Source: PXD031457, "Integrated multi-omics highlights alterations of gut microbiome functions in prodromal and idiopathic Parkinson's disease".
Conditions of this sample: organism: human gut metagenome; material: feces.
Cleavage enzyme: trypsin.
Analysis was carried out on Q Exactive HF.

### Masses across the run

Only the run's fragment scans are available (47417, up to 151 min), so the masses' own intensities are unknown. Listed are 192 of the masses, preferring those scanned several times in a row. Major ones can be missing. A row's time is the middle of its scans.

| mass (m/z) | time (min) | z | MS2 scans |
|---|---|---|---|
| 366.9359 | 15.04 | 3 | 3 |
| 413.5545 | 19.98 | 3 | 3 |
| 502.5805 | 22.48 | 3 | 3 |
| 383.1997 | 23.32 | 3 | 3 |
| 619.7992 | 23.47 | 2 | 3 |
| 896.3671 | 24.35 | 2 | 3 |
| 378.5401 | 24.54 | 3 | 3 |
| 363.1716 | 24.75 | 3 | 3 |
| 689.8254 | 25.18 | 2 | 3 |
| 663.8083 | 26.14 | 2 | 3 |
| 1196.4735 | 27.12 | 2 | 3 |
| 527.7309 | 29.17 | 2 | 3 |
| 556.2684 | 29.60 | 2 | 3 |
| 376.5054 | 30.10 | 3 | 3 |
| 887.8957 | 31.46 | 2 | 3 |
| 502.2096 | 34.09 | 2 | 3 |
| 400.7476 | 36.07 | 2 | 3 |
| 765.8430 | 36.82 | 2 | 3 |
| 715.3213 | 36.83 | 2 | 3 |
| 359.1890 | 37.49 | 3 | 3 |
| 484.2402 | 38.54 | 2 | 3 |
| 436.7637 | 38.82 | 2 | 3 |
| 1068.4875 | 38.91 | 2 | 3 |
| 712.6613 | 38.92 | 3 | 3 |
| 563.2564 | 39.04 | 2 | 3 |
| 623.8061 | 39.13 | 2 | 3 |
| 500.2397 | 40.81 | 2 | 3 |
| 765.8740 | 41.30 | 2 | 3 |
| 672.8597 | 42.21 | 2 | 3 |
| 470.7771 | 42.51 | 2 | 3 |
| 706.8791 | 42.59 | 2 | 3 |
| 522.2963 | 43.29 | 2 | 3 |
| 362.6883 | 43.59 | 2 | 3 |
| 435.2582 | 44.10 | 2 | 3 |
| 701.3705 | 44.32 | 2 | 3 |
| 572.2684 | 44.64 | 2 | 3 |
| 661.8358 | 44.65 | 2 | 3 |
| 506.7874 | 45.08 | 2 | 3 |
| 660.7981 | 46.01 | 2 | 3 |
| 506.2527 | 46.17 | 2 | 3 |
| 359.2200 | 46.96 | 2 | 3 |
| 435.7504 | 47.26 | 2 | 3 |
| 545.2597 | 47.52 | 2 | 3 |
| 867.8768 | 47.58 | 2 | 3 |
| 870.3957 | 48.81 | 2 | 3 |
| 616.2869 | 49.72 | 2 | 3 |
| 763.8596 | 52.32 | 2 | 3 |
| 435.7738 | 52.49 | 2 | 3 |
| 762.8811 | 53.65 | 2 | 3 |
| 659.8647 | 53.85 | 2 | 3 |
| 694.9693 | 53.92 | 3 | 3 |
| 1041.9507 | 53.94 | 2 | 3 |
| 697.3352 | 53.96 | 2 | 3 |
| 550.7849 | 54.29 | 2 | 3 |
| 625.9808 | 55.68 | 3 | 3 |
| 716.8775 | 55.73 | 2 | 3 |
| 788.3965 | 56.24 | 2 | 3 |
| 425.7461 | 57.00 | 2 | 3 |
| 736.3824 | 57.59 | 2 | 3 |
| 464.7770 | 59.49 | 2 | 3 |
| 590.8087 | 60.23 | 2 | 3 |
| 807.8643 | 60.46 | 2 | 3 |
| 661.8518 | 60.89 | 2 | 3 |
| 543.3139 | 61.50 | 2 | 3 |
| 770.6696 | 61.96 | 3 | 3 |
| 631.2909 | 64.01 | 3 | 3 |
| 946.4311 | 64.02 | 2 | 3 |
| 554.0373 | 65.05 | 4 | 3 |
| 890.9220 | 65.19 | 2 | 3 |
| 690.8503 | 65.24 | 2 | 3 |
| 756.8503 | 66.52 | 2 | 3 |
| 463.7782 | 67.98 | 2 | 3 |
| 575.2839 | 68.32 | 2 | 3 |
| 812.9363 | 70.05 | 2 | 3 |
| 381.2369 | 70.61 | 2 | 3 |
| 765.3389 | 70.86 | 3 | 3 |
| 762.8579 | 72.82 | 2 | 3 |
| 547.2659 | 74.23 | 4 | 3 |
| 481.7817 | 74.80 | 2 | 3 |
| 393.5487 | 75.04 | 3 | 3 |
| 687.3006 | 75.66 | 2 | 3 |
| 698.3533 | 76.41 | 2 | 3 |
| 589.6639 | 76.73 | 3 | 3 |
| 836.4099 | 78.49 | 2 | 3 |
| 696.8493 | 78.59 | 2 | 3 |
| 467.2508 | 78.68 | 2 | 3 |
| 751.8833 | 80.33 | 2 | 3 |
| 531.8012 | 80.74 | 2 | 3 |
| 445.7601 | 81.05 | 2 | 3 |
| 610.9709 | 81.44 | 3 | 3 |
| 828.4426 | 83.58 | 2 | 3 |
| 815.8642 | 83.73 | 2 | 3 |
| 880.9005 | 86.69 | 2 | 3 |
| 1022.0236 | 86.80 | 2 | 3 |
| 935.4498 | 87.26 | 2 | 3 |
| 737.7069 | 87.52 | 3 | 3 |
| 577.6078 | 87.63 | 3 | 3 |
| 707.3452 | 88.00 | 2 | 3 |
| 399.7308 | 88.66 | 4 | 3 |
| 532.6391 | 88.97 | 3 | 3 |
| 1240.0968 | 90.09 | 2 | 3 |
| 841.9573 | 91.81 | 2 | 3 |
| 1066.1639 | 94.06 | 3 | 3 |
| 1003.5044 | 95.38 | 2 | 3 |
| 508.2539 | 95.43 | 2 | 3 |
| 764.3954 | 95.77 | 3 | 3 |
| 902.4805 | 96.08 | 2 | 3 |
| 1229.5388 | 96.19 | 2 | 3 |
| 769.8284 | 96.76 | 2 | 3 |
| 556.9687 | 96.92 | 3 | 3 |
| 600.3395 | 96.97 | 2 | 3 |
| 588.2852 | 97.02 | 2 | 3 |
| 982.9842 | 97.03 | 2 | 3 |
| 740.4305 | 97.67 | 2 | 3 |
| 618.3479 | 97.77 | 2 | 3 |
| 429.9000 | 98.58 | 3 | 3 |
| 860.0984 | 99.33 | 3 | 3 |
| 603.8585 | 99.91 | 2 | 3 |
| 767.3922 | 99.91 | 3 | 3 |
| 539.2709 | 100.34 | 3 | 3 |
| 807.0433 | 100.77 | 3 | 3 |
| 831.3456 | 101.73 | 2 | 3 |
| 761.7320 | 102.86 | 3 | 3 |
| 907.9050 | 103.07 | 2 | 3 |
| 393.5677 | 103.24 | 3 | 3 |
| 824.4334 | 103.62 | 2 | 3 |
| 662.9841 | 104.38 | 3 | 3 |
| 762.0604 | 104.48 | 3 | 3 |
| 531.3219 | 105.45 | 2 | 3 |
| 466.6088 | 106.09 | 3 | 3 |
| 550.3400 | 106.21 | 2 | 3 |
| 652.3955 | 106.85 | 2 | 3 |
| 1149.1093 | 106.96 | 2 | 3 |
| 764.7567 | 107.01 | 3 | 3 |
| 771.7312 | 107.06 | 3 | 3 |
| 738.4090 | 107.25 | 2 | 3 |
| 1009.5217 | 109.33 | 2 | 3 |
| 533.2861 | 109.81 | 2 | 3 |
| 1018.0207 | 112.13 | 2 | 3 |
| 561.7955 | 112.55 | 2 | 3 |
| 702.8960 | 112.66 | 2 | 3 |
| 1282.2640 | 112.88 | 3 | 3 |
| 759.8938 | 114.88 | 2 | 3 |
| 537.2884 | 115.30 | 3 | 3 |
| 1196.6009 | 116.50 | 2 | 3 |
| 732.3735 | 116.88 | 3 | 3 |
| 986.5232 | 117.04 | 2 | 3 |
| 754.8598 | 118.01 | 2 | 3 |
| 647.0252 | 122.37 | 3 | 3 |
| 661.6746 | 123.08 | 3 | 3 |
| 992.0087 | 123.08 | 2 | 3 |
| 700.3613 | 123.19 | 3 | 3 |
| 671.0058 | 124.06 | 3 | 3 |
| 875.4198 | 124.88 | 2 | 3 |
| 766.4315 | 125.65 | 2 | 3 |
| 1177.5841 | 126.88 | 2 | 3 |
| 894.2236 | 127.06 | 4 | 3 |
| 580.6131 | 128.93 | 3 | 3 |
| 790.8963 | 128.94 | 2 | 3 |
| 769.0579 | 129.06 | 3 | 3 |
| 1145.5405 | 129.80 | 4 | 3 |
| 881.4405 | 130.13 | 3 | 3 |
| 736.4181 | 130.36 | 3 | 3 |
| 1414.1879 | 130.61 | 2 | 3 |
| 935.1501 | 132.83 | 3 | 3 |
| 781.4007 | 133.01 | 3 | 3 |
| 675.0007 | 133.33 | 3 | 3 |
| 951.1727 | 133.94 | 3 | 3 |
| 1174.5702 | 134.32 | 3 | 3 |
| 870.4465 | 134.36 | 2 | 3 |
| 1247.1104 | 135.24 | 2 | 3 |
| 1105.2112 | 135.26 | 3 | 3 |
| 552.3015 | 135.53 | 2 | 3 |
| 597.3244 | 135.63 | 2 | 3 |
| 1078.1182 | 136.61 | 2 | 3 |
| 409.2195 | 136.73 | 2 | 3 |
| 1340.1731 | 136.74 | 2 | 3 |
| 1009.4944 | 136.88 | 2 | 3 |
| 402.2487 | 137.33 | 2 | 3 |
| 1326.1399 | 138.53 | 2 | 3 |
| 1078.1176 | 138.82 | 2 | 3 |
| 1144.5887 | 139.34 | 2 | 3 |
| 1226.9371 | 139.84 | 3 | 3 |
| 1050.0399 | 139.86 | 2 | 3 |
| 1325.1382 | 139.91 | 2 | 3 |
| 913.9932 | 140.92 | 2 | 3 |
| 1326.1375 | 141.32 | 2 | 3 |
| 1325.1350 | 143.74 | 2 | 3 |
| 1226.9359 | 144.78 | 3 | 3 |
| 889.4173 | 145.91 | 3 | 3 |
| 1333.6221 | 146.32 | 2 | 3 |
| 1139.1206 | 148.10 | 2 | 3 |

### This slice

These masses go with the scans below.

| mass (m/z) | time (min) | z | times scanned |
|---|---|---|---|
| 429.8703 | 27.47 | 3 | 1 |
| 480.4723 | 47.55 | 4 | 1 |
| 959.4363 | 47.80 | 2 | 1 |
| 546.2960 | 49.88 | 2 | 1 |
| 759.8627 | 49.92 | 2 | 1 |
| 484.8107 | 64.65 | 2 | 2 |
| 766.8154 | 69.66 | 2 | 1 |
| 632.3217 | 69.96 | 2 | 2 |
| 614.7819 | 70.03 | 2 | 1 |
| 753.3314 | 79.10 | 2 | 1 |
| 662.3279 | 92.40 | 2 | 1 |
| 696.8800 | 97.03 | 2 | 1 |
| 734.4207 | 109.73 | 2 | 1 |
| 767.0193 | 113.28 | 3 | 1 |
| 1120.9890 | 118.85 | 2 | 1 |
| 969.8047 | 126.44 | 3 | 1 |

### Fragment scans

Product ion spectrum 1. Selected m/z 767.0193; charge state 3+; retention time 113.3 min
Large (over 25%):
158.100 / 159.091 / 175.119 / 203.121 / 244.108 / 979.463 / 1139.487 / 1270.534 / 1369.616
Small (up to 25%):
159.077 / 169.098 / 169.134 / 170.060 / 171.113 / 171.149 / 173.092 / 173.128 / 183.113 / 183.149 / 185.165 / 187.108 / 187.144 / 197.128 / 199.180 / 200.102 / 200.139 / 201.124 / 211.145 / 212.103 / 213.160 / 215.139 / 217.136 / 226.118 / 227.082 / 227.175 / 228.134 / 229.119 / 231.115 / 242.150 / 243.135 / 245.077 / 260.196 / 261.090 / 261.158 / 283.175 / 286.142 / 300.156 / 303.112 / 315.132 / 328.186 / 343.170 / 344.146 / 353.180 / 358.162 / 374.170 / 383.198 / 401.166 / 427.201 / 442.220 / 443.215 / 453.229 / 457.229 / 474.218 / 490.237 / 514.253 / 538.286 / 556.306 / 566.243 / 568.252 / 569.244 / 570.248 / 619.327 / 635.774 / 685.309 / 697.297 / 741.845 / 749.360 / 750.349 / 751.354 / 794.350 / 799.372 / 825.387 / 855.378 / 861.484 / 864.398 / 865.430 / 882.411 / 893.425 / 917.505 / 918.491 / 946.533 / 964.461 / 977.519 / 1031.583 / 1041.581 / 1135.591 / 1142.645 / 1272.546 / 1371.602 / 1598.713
Assignments: 175.119 is y(1) +R; 453.229 is y(3) +MF; 568.252 is y(4) +D; 697.297 is y(5) +E; 825.387 is y(6) +K; 882.411 is y(7) +G; 979.463 is y(8) +P; 490.237 is y(8)^2; 1139.487 is y(9) +C[Carbamidomethyl]; 570.248 is y(9)^2; 1270.534 is y(10) +M; 635.774 is y(10)^2; 1369.616 is y(11) +V; 685.309 is y(11)^2; 741.845 is y(12)^2 +I; 799.372 is y(13)^2 +D; 231.115 is b(2) +MV; 474.218 is b(4) +WG; 864.398 is y(7)-H2O; 855.378 is y(14)-NH3^2; 203.121 is a(2); 185.165 is internal IV-CO; 201.124 is internal VE-CO; 213.160 is internal IV; 229.119 is internal VE; 244.108 is internal WG; 245.077 is internal ED; 283.175 is internal PGK; 286.142 is internal GVE; 328.186 is internal DIV; 344.146 is internal VED; 358.162 is internal EDI; 401.166 is internal GVED; 457.229 is internal VEDI; 159.091 is imm. W
Candidate: MVWGVEDIVMC[Carbamidomethyl]PGKEDMFR
Certainty: confident, 99%

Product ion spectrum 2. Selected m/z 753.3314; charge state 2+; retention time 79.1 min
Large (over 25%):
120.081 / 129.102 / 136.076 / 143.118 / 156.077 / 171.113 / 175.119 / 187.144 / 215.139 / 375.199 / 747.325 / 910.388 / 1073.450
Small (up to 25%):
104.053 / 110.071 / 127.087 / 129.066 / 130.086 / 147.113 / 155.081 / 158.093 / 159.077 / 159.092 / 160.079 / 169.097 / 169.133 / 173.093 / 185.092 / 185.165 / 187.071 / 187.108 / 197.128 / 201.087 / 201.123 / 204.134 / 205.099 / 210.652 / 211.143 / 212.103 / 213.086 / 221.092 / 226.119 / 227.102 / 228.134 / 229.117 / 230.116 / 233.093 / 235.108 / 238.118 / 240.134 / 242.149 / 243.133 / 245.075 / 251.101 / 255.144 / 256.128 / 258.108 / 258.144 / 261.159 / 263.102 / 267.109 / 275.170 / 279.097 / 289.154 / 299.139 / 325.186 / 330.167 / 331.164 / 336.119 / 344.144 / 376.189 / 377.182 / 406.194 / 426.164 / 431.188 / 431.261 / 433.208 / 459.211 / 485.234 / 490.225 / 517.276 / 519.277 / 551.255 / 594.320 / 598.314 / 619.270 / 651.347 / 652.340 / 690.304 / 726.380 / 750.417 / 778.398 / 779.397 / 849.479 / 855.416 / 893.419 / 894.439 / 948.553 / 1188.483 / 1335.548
Assignments: 175.119 is y(1) +R; 375.199 is y(3) +AE; 490.225 is y(4) +D; 619.270 is y(5) +E; 690.304 is y(6) +A; 747.325 is y(7) +G; 910.388 is y(8) +Y; 1073.450 is y(9) +Y; 1188.483 is y(10) +D; 1335.548 is y(11) +F; 171.113 is b(2) +GL; 433.208 is b(4) +FD; 158.093 is y(1)-NH3; 143.118 is a(2); 129.066 is internal GA; 159.077 is internal DA-CO; 173.093 is internal AE-CO; 187.071 is internal DA; 201.087 is internal AE; 221.092 is internal YG; 235.108 is internal FD-CO; 245.075 is internal ED; 251.101 is internal DY-CO; 258.108 is internal GAE; 261.159 is internal LF; 263.102 is internal FD; 279.097 is internal DY; 376.189 is internal LFD; 426.164 is internal FDY; 120.081 is imm. F; 136.076 is imm. Y
Candidate: GLFDYYGAEDAER
Certainty: confident, 99%

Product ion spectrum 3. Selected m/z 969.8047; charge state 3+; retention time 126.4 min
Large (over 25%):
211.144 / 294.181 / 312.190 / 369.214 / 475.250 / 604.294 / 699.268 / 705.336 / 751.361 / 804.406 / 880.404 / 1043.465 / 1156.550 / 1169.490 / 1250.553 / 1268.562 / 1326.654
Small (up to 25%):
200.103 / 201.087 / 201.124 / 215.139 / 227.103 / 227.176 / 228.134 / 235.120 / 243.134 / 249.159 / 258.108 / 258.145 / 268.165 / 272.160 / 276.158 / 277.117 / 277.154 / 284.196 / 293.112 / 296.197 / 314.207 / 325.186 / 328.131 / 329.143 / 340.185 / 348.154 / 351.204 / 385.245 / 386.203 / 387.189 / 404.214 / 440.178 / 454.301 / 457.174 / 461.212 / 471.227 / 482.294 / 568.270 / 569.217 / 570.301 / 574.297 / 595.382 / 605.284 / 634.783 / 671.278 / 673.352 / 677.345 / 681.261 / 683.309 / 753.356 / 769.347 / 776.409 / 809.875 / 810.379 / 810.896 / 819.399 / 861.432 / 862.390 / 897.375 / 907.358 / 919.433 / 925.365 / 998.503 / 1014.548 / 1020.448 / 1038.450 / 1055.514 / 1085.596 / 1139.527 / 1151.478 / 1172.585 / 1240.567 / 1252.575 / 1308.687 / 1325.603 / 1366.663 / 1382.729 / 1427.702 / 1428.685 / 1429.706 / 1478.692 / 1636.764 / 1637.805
Assignments: 276.158 is y(2) +EK; 404.214 is y(3) +Q; 475.250 is y(4) +A; 604.294 is y(5) +E; 751.361 is y(6) +F; 880.404 is y(7) +E; 1043.465 is y(8) +Y; 1156.550 is y(9) +L; 1326.654 is y(11) +GI; 1427.702 is y(12) +T; 1172.585 is y(20)^2; 699.268 is b(6); 925.365 is b(8) +PE; 1038.450 is b(9) +I; 1169.490 is b(10) +M; 1268.562 is b(11) +V; 634.783 is b(11)^2; 683.309 is b(12)^2 +P; 1478.692 is b(13) +L; 1636.764 is b(15) +TG; 258.145 is y(2)-H2O; 386.203 is y(3)-H2O; 387.189 is y(3)-NH3; 862.390 is y(7)-H2O; 1139.527 is y(9)-NH3; 681.261 is b(6)-H2O; 907.358 is b(8)-H2O; 1020.448 is b(9)-H2O; 1151.478 is b(10)-H2O; 1250.553 is b(11)-H2O; 809.875 is b(15)-H2O^2; 671.278 is a(6); 897.375 is a(8); 1240.567 is a(11); 200.103 is internal AQ; 201.087 is internal EA; 211.144 is internal PL; 215.139 is internal LT; 227.103 is internal PE; 227.176 is internal IL; 235.120 is internal PH; 243.134 is internal EI; 249.159 is internal LY-CO; 258.108 is internal QE; 272.160 is internal LTG; 277.117 is internal EF; 277.154 is internal LY; 284.196 is internal GIL; 293.112 is internal YE; 294.181 is internal PLT-H2O; 312.190 is internal PLT; 329.143 is internal EAQ; 340.185 is internal PEI; 348.154 is internal FEA; 369.214 is internal PLTG; 385.245 is internal LTGI; 440.178 is internal YEF; 461.212 is internal PHPE; 471.227 is internal PEIM; 482.294 is internal PLTGI; 574.297 is internal PHPEI; 595.382 is internal PLTGIL; 705.336 is internal PHPEIM; 810.379 is b(15)-H2O^2 13C
Candidate: EGYDPHPEIMVPLTGILYEFEAQEK picked at isotope +2
Certainty: confident, 99%

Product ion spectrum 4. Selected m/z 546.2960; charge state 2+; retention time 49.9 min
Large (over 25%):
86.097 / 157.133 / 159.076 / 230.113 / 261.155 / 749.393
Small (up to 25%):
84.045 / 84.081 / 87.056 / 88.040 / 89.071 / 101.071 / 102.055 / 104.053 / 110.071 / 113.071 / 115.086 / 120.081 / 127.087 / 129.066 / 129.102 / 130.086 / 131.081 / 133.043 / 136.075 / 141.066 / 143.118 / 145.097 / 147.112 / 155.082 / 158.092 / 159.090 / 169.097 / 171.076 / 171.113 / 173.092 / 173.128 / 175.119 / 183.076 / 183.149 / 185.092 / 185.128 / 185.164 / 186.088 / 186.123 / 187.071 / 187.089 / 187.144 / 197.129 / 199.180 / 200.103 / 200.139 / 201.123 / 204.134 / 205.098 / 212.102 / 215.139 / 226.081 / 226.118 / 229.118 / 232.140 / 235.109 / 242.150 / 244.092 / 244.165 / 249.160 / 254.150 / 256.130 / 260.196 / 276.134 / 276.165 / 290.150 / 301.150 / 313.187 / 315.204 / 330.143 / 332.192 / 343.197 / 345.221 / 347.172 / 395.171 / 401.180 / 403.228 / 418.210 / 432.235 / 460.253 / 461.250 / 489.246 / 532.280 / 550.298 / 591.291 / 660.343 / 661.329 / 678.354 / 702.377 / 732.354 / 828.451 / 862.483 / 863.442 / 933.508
Assignments: 147.112 is y(1) +K; 204.134 is y(2) +G; 261.155 is y(3) +G; 332.192 is y(4) +A; 403.228 is y(5) +A; 550.298 is y(6) +F; 678.354 is y(7) +Q; 749.393 is y(8) +A; 862.483 is y(9) +I; 933.508 is y(10) +A; 159.076 is b(2) +TG; 230.113 is b(3) +A; 343.197 is b(4) +I; 129.102 is y(1)-H2O; 130.086 is y(1)-NH3; 186.123 is y(2)-H2O; 661.329 is y(7)-NH3; 141.066 is b(2)-H2O; 212.102 is b(3)-H2O; 131.081 is a(2); 315.204 is a(4); 129.066 is internal GA; 157.133 is internal AI-CO; 185.128 is internal AI; 186.088 is internal AGG; 200.103 is internal AQ; 242.150 is internal GAI; 276.134 is internal QF; 290.150 is internal FAA; 313.187 is internal IAQ; 347.172 is internal AQF; 418.210 is internal AQFA; 460.253 is internal IAQF; 84.045 is imm. Q-NH3; 84.081 is imm. K-NH3; 86.097 is imm. L/I; 101.071 is imm. Q; 120.081 is imm. F
Candidate: TGAIAQFAAGGK
Certainty: confident, 99%

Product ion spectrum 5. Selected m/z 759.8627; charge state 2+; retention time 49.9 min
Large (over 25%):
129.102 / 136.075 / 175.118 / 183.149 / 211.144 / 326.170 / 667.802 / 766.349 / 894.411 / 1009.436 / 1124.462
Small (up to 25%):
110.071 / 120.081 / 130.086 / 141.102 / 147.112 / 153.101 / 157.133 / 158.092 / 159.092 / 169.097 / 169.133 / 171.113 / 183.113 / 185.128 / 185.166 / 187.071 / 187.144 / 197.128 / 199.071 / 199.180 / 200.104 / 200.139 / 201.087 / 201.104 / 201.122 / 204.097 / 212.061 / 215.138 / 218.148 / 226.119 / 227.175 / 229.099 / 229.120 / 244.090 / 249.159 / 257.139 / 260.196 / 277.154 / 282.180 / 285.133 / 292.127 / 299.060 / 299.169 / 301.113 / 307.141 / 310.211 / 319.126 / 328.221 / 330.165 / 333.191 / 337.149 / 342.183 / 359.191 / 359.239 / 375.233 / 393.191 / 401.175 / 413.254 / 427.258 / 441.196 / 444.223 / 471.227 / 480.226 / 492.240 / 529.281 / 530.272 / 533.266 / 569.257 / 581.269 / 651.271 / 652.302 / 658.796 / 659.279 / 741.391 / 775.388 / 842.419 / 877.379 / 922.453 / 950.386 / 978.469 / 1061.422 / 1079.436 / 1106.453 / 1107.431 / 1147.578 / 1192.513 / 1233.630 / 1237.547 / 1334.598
Assignments: 175.118 is y(1) +R; 393.191 is y(3) +SM; 480.226 is y(4) +S; 581.269 is y(5) +T; 652.302 is y(6) +A; 766.349 is y(7) +N; 894.411 is y(8) +Q; 1009.436 is y(9) +D; 1124.462 is y(10) +D; 1237.547 is y(11) +I; 1334.598 is y(12) +P; 667.802 is y(12)^2; 185.128 is b(2) +IA; 282.180 is b(3) +P; 158.092 is y(1)-NH3; 877.379 is y(8)-NH3; 1106.453 is y(10)-H2O; 1107.431 is y(10)-NH3; 658.796 is y(12)-H2O^2; 157.133 is a(2); 326.170 is internal PID; 441.196 is internal PIDD; 569.257 is internal PIDDQ
Candidate: IAPIDDQNATSSMR
Certainty: confident, 99%

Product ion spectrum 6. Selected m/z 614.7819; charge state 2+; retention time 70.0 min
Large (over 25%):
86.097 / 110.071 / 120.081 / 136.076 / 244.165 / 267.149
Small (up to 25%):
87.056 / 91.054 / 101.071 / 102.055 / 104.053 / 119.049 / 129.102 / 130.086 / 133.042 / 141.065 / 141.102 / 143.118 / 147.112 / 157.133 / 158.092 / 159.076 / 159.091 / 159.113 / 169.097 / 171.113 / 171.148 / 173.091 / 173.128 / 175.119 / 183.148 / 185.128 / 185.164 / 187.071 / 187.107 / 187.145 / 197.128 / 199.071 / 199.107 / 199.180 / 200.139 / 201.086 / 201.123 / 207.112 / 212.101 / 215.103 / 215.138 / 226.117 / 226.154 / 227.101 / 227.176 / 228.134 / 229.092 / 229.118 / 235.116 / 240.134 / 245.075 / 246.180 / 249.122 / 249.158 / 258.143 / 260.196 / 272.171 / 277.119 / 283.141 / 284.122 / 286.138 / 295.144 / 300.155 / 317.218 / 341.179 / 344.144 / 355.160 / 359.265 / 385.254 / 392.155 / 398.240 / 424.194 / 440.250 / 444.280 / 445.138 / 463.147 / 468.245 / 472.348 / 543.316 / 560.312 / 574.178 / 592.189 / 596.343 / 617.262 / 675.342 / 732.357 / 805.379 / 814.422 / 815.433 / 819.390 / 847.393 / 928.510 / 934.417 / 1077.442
Assignments: 147.112 is y(1) +K; 244.165 is y(2) +P; 805.379 is y(7); 934.417 is y(8) +E; 295.144 is b(2) +FF; 129.102 is y(1)-H2O; 130.086 is y(1)-NH3; 226.154 is y(2)-H2O; 267.149 is a(2); 344.144 is internal DEV; 463.147 is internal ESMD; 102.055 is imm. E; 104.053 is imm. M; 120.081 is imm. F
Candidate: FFESMDEVPK
Certainty: probable, 90%

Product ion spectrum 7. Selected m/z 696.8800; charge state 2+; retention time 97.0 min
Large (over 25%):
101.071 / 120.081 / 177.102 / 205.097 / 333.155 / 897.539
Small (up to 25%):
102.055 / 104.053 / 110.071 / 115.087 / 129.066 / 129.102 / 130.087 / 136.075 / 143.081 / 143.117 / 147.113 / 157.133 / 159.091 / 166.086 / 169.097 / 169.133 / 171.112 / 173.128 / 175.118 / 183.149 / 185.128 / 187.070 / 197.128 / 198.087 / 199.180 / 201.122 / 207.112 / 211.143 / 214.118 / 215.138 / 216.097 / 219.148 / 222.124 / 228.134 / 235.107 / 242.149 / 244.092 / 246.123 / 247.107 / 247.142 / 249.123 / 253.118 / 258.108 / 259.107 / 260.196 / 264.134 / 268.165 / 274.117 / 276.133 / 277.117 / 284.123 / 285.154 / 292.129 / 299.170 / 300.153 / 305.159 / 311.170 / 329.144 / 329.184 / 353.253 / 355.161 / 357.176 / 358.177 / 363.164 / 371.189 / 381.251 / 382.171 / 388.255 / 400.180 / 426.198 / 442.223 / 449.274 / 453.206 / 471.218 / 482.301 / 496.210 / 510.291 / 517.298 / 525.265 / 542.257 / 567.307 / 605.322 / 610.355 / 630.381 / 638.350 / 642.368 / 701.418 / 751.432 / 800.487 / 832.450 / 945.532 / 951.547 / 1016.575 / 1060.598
Assignments: 147.113 is y(1) +K; 260.196 is y(2) +L; 388.255 is y(4) +GA; 517.298 is y(5) +E; 630.381 is y(6) +L; 701.418 is y(7) +A; 800.487 is y(8) +V; 897.539 is y(9) +P; 449.274 is y(9)^2; 1060.598 is y(10) +Y; 205.097 is b(2) +GF; 333.155 is b(3) +Q; 129.102 is y(1)-H2O; 130.087 is y(1)-NH3; 177.102 is a(2); 305.159 is a(3); 242.149 is internal GAL; 258.108 is internal EGA; 268.165 is internal PVA; 300.153 is internal LEG; 371.189 is internal ALEG; 381.251 is internal PVAL; 510.291 is internal PVALE; 101.071 is imm. Q; 102.055 is imm. E; 120.081 is imm. F; 136.075 is imm. Y
Candidate: GFQYPVALEGALK
Certainty: confident, 99%

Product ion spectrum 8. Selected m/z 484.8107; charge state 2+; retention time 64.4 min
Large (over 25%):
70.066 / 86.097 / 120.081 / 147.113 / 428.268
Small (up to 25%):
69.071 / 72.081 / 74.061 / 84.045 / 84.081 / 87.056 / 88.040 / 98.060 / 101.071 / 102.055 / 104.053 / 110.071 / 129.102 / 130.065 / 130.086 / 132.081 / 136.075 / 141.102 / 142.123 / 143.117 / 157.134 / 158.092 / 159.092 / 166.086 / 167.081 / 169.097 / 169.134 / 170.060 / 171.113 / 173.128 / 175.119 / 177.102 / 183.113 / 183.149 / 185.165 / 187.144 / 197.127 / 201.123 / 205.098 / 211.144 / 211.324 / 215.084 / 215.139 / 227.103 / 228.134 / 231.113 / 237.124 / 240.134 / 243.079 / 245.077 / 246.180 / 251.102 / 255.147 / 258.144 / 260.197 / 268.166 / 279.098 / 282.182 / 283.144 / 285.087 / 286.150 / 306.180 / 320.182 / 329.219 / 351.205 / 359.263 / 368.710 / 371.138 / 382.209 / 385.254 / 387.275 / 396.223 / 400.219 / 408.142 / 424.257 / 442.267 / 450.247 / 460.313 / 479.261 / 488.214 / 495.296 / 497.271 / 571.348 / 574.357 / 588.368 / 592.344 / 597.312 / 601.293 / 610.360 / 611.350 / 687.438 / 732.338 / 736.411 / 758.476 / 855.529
Assignments: 147.113 is y(1) +K; 246.180 is y(2) +V; 359.263 is y(3) +L; 460.313 is y(4) +T; 588.368 is y(5) +Q; 687.438 is y(6) +V; 758.476 is y(7) +A; 855.529 is y(8) +P; 428.268 is y(8)^2; 211.144 is b(2) +IP; 282.182 is b(3) +A; 610.360 is b(6) +VQT; 129.102 is y(1)-H2O; 130.086 is y(1)-NH3; 571.348 is y(5)-NH3; 592.344 is b(6)-H2O; 183.149 is a(2); 141.102 is internal PA-CO; 143.117 is internal AV-CO; 169.097 is internal PA; 171.113 is internal AV; 187.144 is internal TL-CO; 197.127 is internal TL-H2O; 215.139 is internal TL; 228.134 is internal VQ; 268.166 is internal PAV; 396.223 is internal PAVQ; 400.219 is internal AVQT; 442.267 is internal VQTL; 497.271 is internal PAVQT; 70.066 is imm. P; 72.081 is imm. V; 74.061 is imm. T; 84.045 is imm. Q-NH3; 84.081 is imm. K-NH3; 86.097 is imm. L/I; 101.071 is imm. Q
Candidate: IPAVQTLVK
Certainty: confident, 99%

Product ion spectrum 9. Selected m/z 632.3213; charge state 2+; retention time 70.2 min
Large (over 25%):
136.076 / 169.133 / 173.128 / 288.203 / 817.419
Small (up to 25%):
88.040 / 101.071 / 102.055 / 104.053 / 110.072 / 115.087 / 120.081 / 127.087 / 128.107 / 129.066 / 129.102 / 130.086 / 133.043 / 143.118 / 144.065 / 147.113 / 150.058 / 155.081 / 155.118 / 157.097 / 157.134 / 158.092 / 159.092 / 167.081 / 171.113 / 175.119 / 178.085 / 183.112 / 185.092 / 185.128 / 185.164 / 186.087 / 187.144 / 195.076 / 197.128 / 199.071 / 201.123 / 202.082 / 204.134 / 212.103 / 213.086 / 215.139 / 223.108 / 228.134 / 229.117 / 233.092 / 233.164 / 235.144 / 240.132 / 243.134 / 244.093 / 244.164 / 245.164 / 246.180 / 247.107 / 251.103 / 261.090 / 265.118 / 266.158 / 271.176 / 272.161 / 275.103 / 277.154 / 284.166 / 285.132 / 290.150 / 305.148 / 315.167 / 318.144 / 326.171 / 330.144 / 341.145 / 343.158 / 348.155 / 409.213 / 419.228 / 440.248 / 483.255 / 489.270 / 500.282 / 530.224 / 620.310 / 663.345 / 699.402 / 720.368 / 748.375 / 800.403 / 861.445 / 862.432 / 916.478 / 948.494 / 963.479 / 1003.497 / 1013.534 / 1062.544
Assignments: 175.119 is y(1) +R; 288.203 is y(2) +L; 500.282 is y(4) +PD; 663.345 is y(5) +Y; 720.368 is y(6) +G; 817.419 is y(7) +P; 409.213 is y(7)^2; 1013.534 is y(9) +PV; 251.103 is b(2) +YS; 348.155 is b(3) +P; 158.092 is y(1)-NH3; 271.176 is y(2)-NH3; 483.255 is y(4)-NH3; 233.092 is b(2)-H2O; 330.144 is b(3)-H2O; 223.108 is a(2); 127.087 is internal PG-CO; 155.081 is internal PG; 157.097 is internal SP-CO; 167.081 is internal SP-H2O; 169.133 is internal PV-CO; 185.092 is internal SP; 197.128 is internal PV; 201.123 is internal DL-CO; 213.086 is internal PD; 229.117 is internal DL; 318.144 is internal PGY; 326.171 is internal PDL; 530.224 is internal PGYPD; 88.040 is imm. D; 136.076 is imm. Y
Candidate: YSPVPGYPDLR
Certainty: confident, 99%

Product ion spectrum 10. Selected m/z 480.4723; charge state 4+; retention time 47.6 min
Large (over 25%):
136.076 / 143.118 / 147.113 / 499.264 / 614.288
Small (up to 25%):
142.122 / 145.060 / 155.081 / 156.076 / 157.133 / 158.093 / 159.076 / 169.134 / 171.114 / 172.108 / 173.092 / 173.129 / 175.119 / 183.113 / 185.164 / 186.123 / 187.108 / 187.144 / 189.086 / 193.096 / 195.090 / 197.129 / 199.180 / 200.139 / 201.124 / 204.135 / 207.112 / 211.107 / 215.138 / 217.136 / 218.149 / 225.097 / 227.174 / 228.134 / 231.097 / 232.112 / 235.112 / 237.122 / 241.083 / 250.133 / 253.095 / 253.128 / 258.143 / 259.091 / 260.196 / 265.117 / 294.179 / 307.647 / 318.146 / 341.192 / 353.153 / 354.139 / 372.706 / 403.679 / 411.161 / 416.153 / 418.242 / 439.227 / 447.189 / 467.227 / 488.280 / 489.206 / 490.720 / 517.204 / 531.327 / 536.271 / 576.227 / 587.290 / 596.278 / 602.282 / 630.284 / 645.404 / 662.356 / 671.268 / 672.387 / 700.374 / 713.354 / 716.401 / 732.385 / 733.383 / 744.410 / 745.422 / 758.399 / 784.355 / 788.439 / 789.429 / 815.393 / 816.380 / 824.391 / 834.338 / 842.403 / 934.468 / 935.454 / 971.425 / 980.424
Assignments: 147.113 is y(1) +K; 204.135 is y(2) +G; 341.192 is y(3) +H; 499.264 is y(5) +GT; 250.133 is y(5)^2; 614.288 is y(6) +D; 307.647 is y(6)^2; 713.354 is y(7) +V; 842.403 is y(8) +E; 971.425 is y(9) +E; 596.278 is y(11)^2 +GY; 215.138 is b(2) +LT; 467.227 is b(4) +DH; 630.284 is b(5) +Y; 784.355 is b(7) +PG; 186.123 is y(2)-H2O; 187.108 is y(2)-NH3; 824.391 is y(8)-H2O; 197.129 is b(2)-H2O; 187.144 is a(2); 439.227 is a(4); 318.146 is internal YPG; 353.153 is internal GTHG; 354.139 is internal TDH; 411.161 is internal DGTH; 416.153 is internal DHY; 447.189 is internal PGYE; 517.204 is internal TDHY; 576.227 is internal PGYEE; 136.076 is imm. Y
Candidate: LTDHYPGYEEVDGTHGK picked at isotope +1
Certainty: confident, 99%

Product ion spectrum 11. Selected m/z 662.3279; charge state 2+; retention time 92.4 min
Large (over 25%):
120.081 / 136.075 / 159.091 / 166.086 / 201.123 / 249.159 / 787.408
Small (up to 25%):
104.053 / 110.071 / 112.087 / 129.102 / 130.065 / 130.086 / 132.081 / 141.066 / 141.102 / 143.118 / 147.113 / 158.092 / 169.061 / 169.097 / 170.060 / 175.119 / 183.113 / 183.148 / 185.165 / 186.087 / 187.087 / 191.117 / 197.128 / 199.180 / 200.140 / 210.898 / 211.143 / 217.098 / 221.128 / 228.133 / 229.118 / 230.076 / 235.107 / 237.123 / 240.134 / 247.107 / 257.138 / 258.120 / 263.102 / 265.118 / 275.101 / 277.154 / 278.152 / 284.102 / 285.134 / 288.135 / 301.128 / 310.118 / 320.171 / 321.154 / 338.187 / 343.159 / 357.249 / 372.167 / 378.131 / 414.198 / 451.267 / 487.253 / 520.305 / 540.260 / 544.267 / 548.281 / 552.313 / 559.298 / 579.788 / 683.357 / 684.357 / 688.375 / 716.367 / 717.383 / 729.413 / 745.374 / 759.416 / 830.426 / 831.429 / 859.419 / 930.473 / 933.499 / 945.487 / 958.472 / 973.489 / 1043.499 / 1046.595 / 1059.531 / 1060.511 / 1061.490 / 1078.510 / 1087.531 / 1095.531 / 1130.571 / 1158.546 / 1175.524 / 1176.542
Assignments: 166.086 is y(1) +F; 237.123 is y(2) +A; 1095.531 is y(9); 229.118 is b(2) +DI; 548.281 is b(4) +YR; 716.367 is b(6) +PA; 787.408 is b(7) +A; 973.489 is b(8) +W; 1087.531 is b(9) +N; 544.267 is b(9)^2; 579.788 is b(10)^2 +A; 1078.510 is y(9)-NH3; 201.123 is a(2); 688.375 is a(6); 759.416 is a(7); 945.487 is a(8); 1059.531 is a(9); 141.102 is internal PA-CO; 158.092 is internal NA-CO; 169.097 is internal PA; 186.087 is internal NA; 240.134 is internal PAA; 249.159 is internal IY-CO; 277.154 is internal IY; 301.128 is internal WN; 320.171 is internal YR; 372.167 is internal AWN; 540.260 is internal PAAWN; 112.087 is imm. R-NH3; 120.081 is imm. F; 136.075 is imm. Y; 159.091 is imm. W
Candidate: DIYRPAAWNAF
Certainty: confident, 99%

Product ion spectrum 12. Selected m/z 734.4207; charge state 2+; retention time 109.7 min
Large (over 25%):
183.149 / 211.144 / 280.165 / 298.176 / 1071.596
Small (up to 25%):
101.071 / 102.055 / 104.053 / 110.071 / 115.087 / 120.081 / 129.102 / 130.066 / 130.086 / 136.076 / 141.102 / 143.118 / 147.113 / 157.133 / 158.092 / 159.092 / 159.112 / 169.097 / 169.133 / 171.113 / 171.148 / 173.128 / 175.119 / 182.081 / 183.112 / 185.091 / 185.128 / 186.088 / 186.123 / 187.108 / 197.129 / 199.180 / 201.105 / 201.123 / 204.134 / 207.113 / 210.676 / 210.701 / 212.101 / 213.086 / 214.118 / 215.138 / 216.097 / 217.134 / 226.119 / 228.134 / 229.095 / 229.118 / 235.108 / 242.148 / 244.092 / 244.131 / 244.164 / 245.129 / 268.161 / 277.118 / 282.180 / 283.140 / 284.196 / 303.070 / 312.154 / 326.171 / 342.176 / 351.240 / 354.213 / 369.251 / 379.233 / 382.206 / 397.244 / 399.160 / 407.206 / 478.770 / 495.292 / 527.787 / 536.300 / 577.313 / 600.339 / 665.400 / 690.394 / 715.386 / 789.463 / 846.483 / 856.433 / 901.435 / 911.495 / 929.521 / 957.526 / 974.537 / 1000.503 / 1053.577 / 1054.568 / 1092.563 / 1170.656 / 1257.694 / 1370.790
Assignments: 175.119 is y(1) +R; 407.206 is y(3) +MT; 577.313 is y(5) +GL; 690.394 is y(6) +I; 789.463 is y(7) +V; 846.483 is y(8) +G; 974.537 is y(9) +Q; 1071.596 is y(10) +P; 536.300 is y(10)^2; 1170.656 is y(11) +V; 1257.694 is y(12) +S; 1370.790 is y(13) +L; 211.144 is b(2) +PL; 298.176 is b(3) +S; 397.244 is b(4) +V; 158.092 is y(1)-NH3; 957.526 is y(9)-NH3; 478.770 is y(9)-H2O^2; 1053.577 is y(10)-H2O; 1054.568 is y(10)-NH3; 527.787 is y(10)-NH3^2; 280.165 is b(3)-H2O; 379.233 is b(4)-H2O; 183.149 is a(2); 369.251 is a(4); 143.118 is internal IG-CO; 159.112 is internal SV-CO; 169.097 is internal SV-H2O; 169.133 is internal VP-CO; 171.113 is internal IG; 173.128 is internal LS-CO; 183.112 is internal LS-H2O; 186.088 is internal QG; 187.108 is internal SV; 197.129 is internal VP; 201.123 is internal LS; 217.134 is internal LM-CO; 226.119 is internal PQ; 245.129 is internal LM; 283.140 is internal PQG; 284.196 is internal IGL; 382.206 is internal VPQG; 495.292 is internal PQGVI; 101.071 is imm. Q; 104.053 is imm. M
Candidate: PLSVPQGVIGLMTR
Certainty: confident, 99%

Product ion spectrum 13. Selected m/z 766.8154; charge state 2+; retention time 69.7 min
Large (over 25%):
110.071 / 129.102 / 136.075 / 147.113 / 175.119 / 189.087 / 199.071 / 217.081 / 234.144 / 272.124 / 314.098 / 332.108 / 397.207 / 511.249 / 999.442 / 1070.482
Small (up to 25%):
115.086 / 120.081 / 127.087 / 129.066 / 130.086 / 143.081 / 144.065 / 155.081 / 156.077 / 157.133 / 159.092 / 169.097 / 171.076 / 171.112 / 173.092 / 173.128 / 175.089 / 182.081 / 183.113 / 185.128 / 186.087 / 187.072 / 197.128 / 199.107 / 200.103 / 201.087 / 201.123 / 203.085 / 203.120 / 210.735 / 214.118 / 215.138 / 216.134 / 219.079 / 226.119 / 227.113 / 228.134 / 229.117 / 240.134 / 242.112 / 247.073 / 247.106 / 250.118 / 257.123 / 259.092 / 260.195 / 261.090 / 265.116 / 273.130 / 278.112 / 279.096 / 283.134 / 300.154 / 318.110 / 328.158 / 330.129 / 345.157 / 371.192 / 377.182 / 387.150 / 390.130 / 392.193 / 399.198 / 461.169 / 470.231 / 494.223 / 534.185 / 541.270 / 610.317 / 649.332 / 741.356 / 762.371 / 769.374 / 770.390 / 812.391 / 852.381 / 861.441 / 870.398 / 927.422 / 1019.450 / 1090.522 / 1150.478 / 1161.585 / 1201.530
Assignments: 147.113 is y(1) +K; 234.144 is y(2) +S; 397.207 is y(3) +Y; 511.249 is y(4) +N; 610.317 is y(5) +V; 741.356 is y(6) +M; 870.398 is y(7) +E; 999.442 is y(8) +E; 1070.482 is y(9) +A; 1201.530 is y(10) +M; 217.081 is b(2) +DT; 332.108 is b(3) +D; 534.185 is b(5) +MA; 129.102 is y(1)-H2O; 130.086 is y(1)-NH3; 216.134 is y(2)-H2O; 494.223 is y(4)-NH3; 852.381 is y(7)-H2O; 199.071 is b(2)-H2O; 314.098 is b(3)-H2O; 189.087 is a(2); 173.092 is internal AE-CO; 175.089 is internal MA-CO; 201.087 is internal AE; 203.085 is internal MA; 214.118 is internal VN; 219.079 is internal DM-CO; 247.073 is internal DM; 250.118 is internal NY-CO; 259.092 is internal EE; 261.090 is internal EM; 278.112 is internal NY; 318.110 is internal DMA; 330.129 is internal AEE; 345.157 is internal MVN; 377.182 is internal VNY; 390.130 is internal EEM; 461.169 is internal MAEE; 136.075 is imm. Y
Candidate: DTDMAEEMVNYSK
Certainty: confident, 99%

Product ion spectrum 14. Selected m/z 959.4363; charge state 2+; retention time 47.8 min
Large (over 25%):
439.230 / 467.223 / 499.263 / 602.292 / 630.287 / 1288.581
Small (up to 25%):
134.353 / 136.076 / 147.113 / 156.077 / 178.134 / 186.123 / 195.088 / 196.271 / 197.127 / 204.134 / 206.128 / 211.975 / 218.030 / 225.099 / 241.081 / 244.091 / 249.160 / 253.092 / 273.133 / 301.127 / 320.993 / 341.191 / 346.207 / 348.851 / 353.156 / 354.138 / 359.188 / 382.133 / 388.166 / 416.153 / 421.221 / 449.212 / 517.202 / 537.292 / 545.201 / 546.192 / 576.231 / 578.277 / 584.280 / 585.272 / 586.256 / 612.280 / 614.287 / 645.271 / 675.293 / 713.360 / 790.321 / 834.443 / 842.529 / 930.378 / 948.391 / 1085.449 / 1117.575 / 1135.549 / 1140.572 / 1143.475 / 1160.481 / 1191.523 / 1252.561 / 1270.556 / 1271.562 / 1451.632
Assignments: 147.113 is y(1) +K; 204.134 is y(2) +G; 341.191 is y(3) +H; 499.263 is y(5) +GT; 614.287 is y(6) +D; 713.360 is y(7) +V; 1191.523 is y(11); 1288.581 is y(12) +P; 1451.632 is y(13) +Y; 467.223 is b(4); 630.287 is b(5) +Y; 186.123 is y(2)-H2O; 1270.556 is y(12)-H2O; 1271.562 is y(12)-NH3; 197.127 is b(2)-H2O; 449.212 is b(4)-H2O; 612.280 is b(5)-H2O; 439.230 is a(4); 602.292 is a(5); 195.088 is internal HG; 225.099 is internal DH-CO; 253.092 is internal DH; 273.133 is internal HY-CO; 301.127 is internal HY; 353.156 is internal GTHG; 354.138 is internal TDH; 416.153 is internal DHY; 517.202 is internal TDHY; 576.231 is internal PGYEE; 675.293 is internal PGYEEV; 136.076 is imm. Y
Candidate: LTDHYPGYEEVDGTHGK
Certainty: confident, 99%

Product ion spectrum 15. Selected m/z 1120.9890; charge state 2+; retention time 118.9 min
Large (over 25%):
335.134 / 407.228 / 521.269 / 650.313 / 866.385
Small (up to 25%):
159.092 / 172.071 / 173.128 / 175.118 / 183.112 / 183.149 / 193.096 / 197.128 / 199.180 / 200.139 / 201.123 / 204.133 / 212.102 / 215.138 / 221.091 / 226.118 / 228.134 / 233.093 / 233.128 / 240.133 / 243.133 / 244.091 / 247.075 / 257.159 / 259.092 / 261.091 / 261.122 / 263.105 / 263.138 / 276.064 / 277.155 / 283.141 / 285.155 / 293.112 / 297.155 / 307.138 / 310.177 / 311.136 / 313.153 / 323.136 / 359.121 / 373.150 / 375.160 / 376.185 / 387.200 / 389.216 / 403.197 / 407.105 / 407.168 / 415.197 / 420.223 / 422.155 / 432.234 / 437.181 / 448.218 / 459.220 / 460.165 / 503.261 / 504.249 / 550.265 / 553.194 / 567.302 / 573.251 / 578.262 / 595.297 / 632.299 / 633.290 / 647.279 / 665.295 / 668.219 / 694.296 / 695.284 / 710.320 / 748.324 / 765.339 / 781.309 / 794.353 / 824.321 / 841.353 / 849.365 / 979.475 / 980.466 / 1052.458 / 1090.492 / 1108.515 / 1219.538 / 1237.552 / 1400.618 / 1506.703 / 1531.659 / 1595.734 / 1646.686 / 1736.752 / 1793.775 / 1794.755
Assignments: 310.177 is y(2) +YK; 407.228 is y(3) +P; 521.269 is y(4) +N; 650.313 is y(5) +E; 765.339 is y(6) +D; 866.385 is y(7) +T; 979.475 is y(8) +I; 1108.515 is y(9) +E; 1237.552 is y(10) +E; 1400.618 is y(11) +Y; 1531.659 is y(12) +M; 1646.686 is y(13) +D; 221.091 is b(2) +YG; 335.134 is b(3) +N; 448.218 is b(4) +L; 710.320 is b(6) +FD; 841.353 is b(7) +M; 389.216 is y(3)-H2O; 503.261 is y(4)-H2O; 504.249 is y(4)-NH3; 632.299 is y(5)-H2O; 633.290 is y(5)-NH3; 849.365 is y(7)-NH3; 1090.492 is y(9)-H2O; 1219.538 is y(10)-H2O; 578.262 is b(5)-NH3; 824.321 is b(7)-NH3; 193.096 is a(2); 307.138 is a(3); 420.223 is a(4); 172.071 is internal GN; 197.128 is internal IT-H2O; 200.139 is internal NL-CO; 212.102 is internal NP; 215.138 is internal IT; 228.134 is internal NL; 233.128 is internal PY-CO; 243.133 is internal EI; 244.091 is internal EN; 247.075 is internal DM; 259.092 is internal EE; 261.122 is internal PY; 285.155 is internal GNL; 293.112 is internal YE; 359.121 is internal DEN; 376.185 is internal LFD; 422.155 is internal YEE; 460.165 is internal TDEN; 553.194 is internal MYEE
Candidate: YGNLFDMYEEITDENPYK
Certainty: confident, 99%

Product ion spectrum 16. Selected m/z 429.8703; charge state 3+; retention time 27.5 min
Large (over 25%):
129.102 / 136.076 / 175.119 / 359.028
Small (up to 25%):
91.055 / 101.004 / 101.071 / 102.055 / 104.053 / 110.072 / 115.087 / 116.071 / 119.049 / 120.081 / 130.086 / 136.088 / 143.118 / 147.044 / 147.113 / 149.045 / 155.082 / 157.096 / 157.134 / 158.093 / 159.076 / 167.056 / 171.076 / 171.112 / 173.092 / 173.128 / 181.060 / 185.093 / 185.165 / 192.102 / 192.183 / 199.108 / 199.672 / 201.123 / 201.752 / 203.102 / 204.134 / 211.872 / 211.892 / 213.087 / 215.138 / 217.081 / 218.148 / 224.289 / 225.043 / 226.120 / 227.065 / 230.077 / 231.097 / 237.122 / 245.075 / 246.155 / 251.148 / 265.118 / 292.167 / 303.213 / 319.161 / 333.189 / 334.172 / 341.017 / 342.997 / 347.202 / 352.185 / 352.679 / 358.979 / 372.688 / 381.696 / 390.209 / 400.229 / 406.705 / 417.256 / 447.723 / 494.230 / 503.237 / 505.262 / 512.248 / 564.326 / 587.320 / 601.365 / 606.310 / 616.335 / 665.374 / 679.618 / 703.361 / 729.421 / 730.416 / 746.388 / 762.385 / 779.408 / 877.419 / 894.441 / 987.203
Assignments: 175.119 is y(1) +R; 303.213 is y(2) +K; 417.256 is y(3) +N; 564.326 is y(4) +F; 665.374 is y(5) +T; 333.189 is y(5)^2; 779.408 is y(6) +N; 390.209 is y(6)^2; 894.441 is y(7) +D; 447.723 is y(7)^2; 512.248 is y(8)^2 +E; 265.118 is b(2) +YT; 158.093 is y(1)-NH3; 400.229 is y(3)-NH3; 762.385 is y(6)-NH3; 381.696 is y(6)-NH3^2; 877.419 is y(7)-NH3; 503.237 is y(8)-H2O^2; 237.122 is a(2); 102.055 is imm. E; 120.081 is imm. F; 136.076 is imm. Y
Candidate: YTEDNTFNKR
Certainty: confident, 99%

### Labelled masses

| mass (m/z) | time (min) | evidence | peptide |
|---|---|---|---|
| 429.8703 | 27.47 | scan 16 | YTEDNTFNKR |
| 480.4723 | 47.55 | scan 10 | LTDHYPGYEEVDGTHGK picked at isotope +1 |
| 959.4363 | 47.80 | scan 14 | LTDHYPGYEEVDGTHGK |
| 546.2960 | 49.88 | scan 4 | TGAIAQFAAGGK |
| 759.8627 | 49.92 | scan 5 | IAPIDDQNATSSMR |
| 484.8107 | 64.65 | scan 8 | IPAVQTLVK |
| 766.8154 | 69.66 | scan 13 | DTDMAEEMVNYSK |
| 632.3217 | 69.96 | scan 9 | YSPVPGYPDLR |
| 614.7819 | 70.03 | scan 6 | FFESMDEVPK |
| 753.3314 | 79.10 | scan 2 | GLFDYYGAEDAER |
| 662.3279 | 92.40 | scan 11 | DIYRPAAWNAF |
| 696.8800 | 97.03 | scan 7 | GFQYPVALEGALK |
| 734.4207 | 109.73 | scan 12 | PLSVPQGVIGLMTR |
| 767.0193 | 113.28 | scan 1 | MVWGVEDIVMC[Carbamidomethyl]PGKEDMFR |
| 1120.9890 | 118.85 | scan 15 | YGNLFDMYEEITDENPYK |
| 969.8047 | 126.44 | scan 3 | EGYDPHPEIMVPLTGILYEFEAQEK picked at isotope +2 |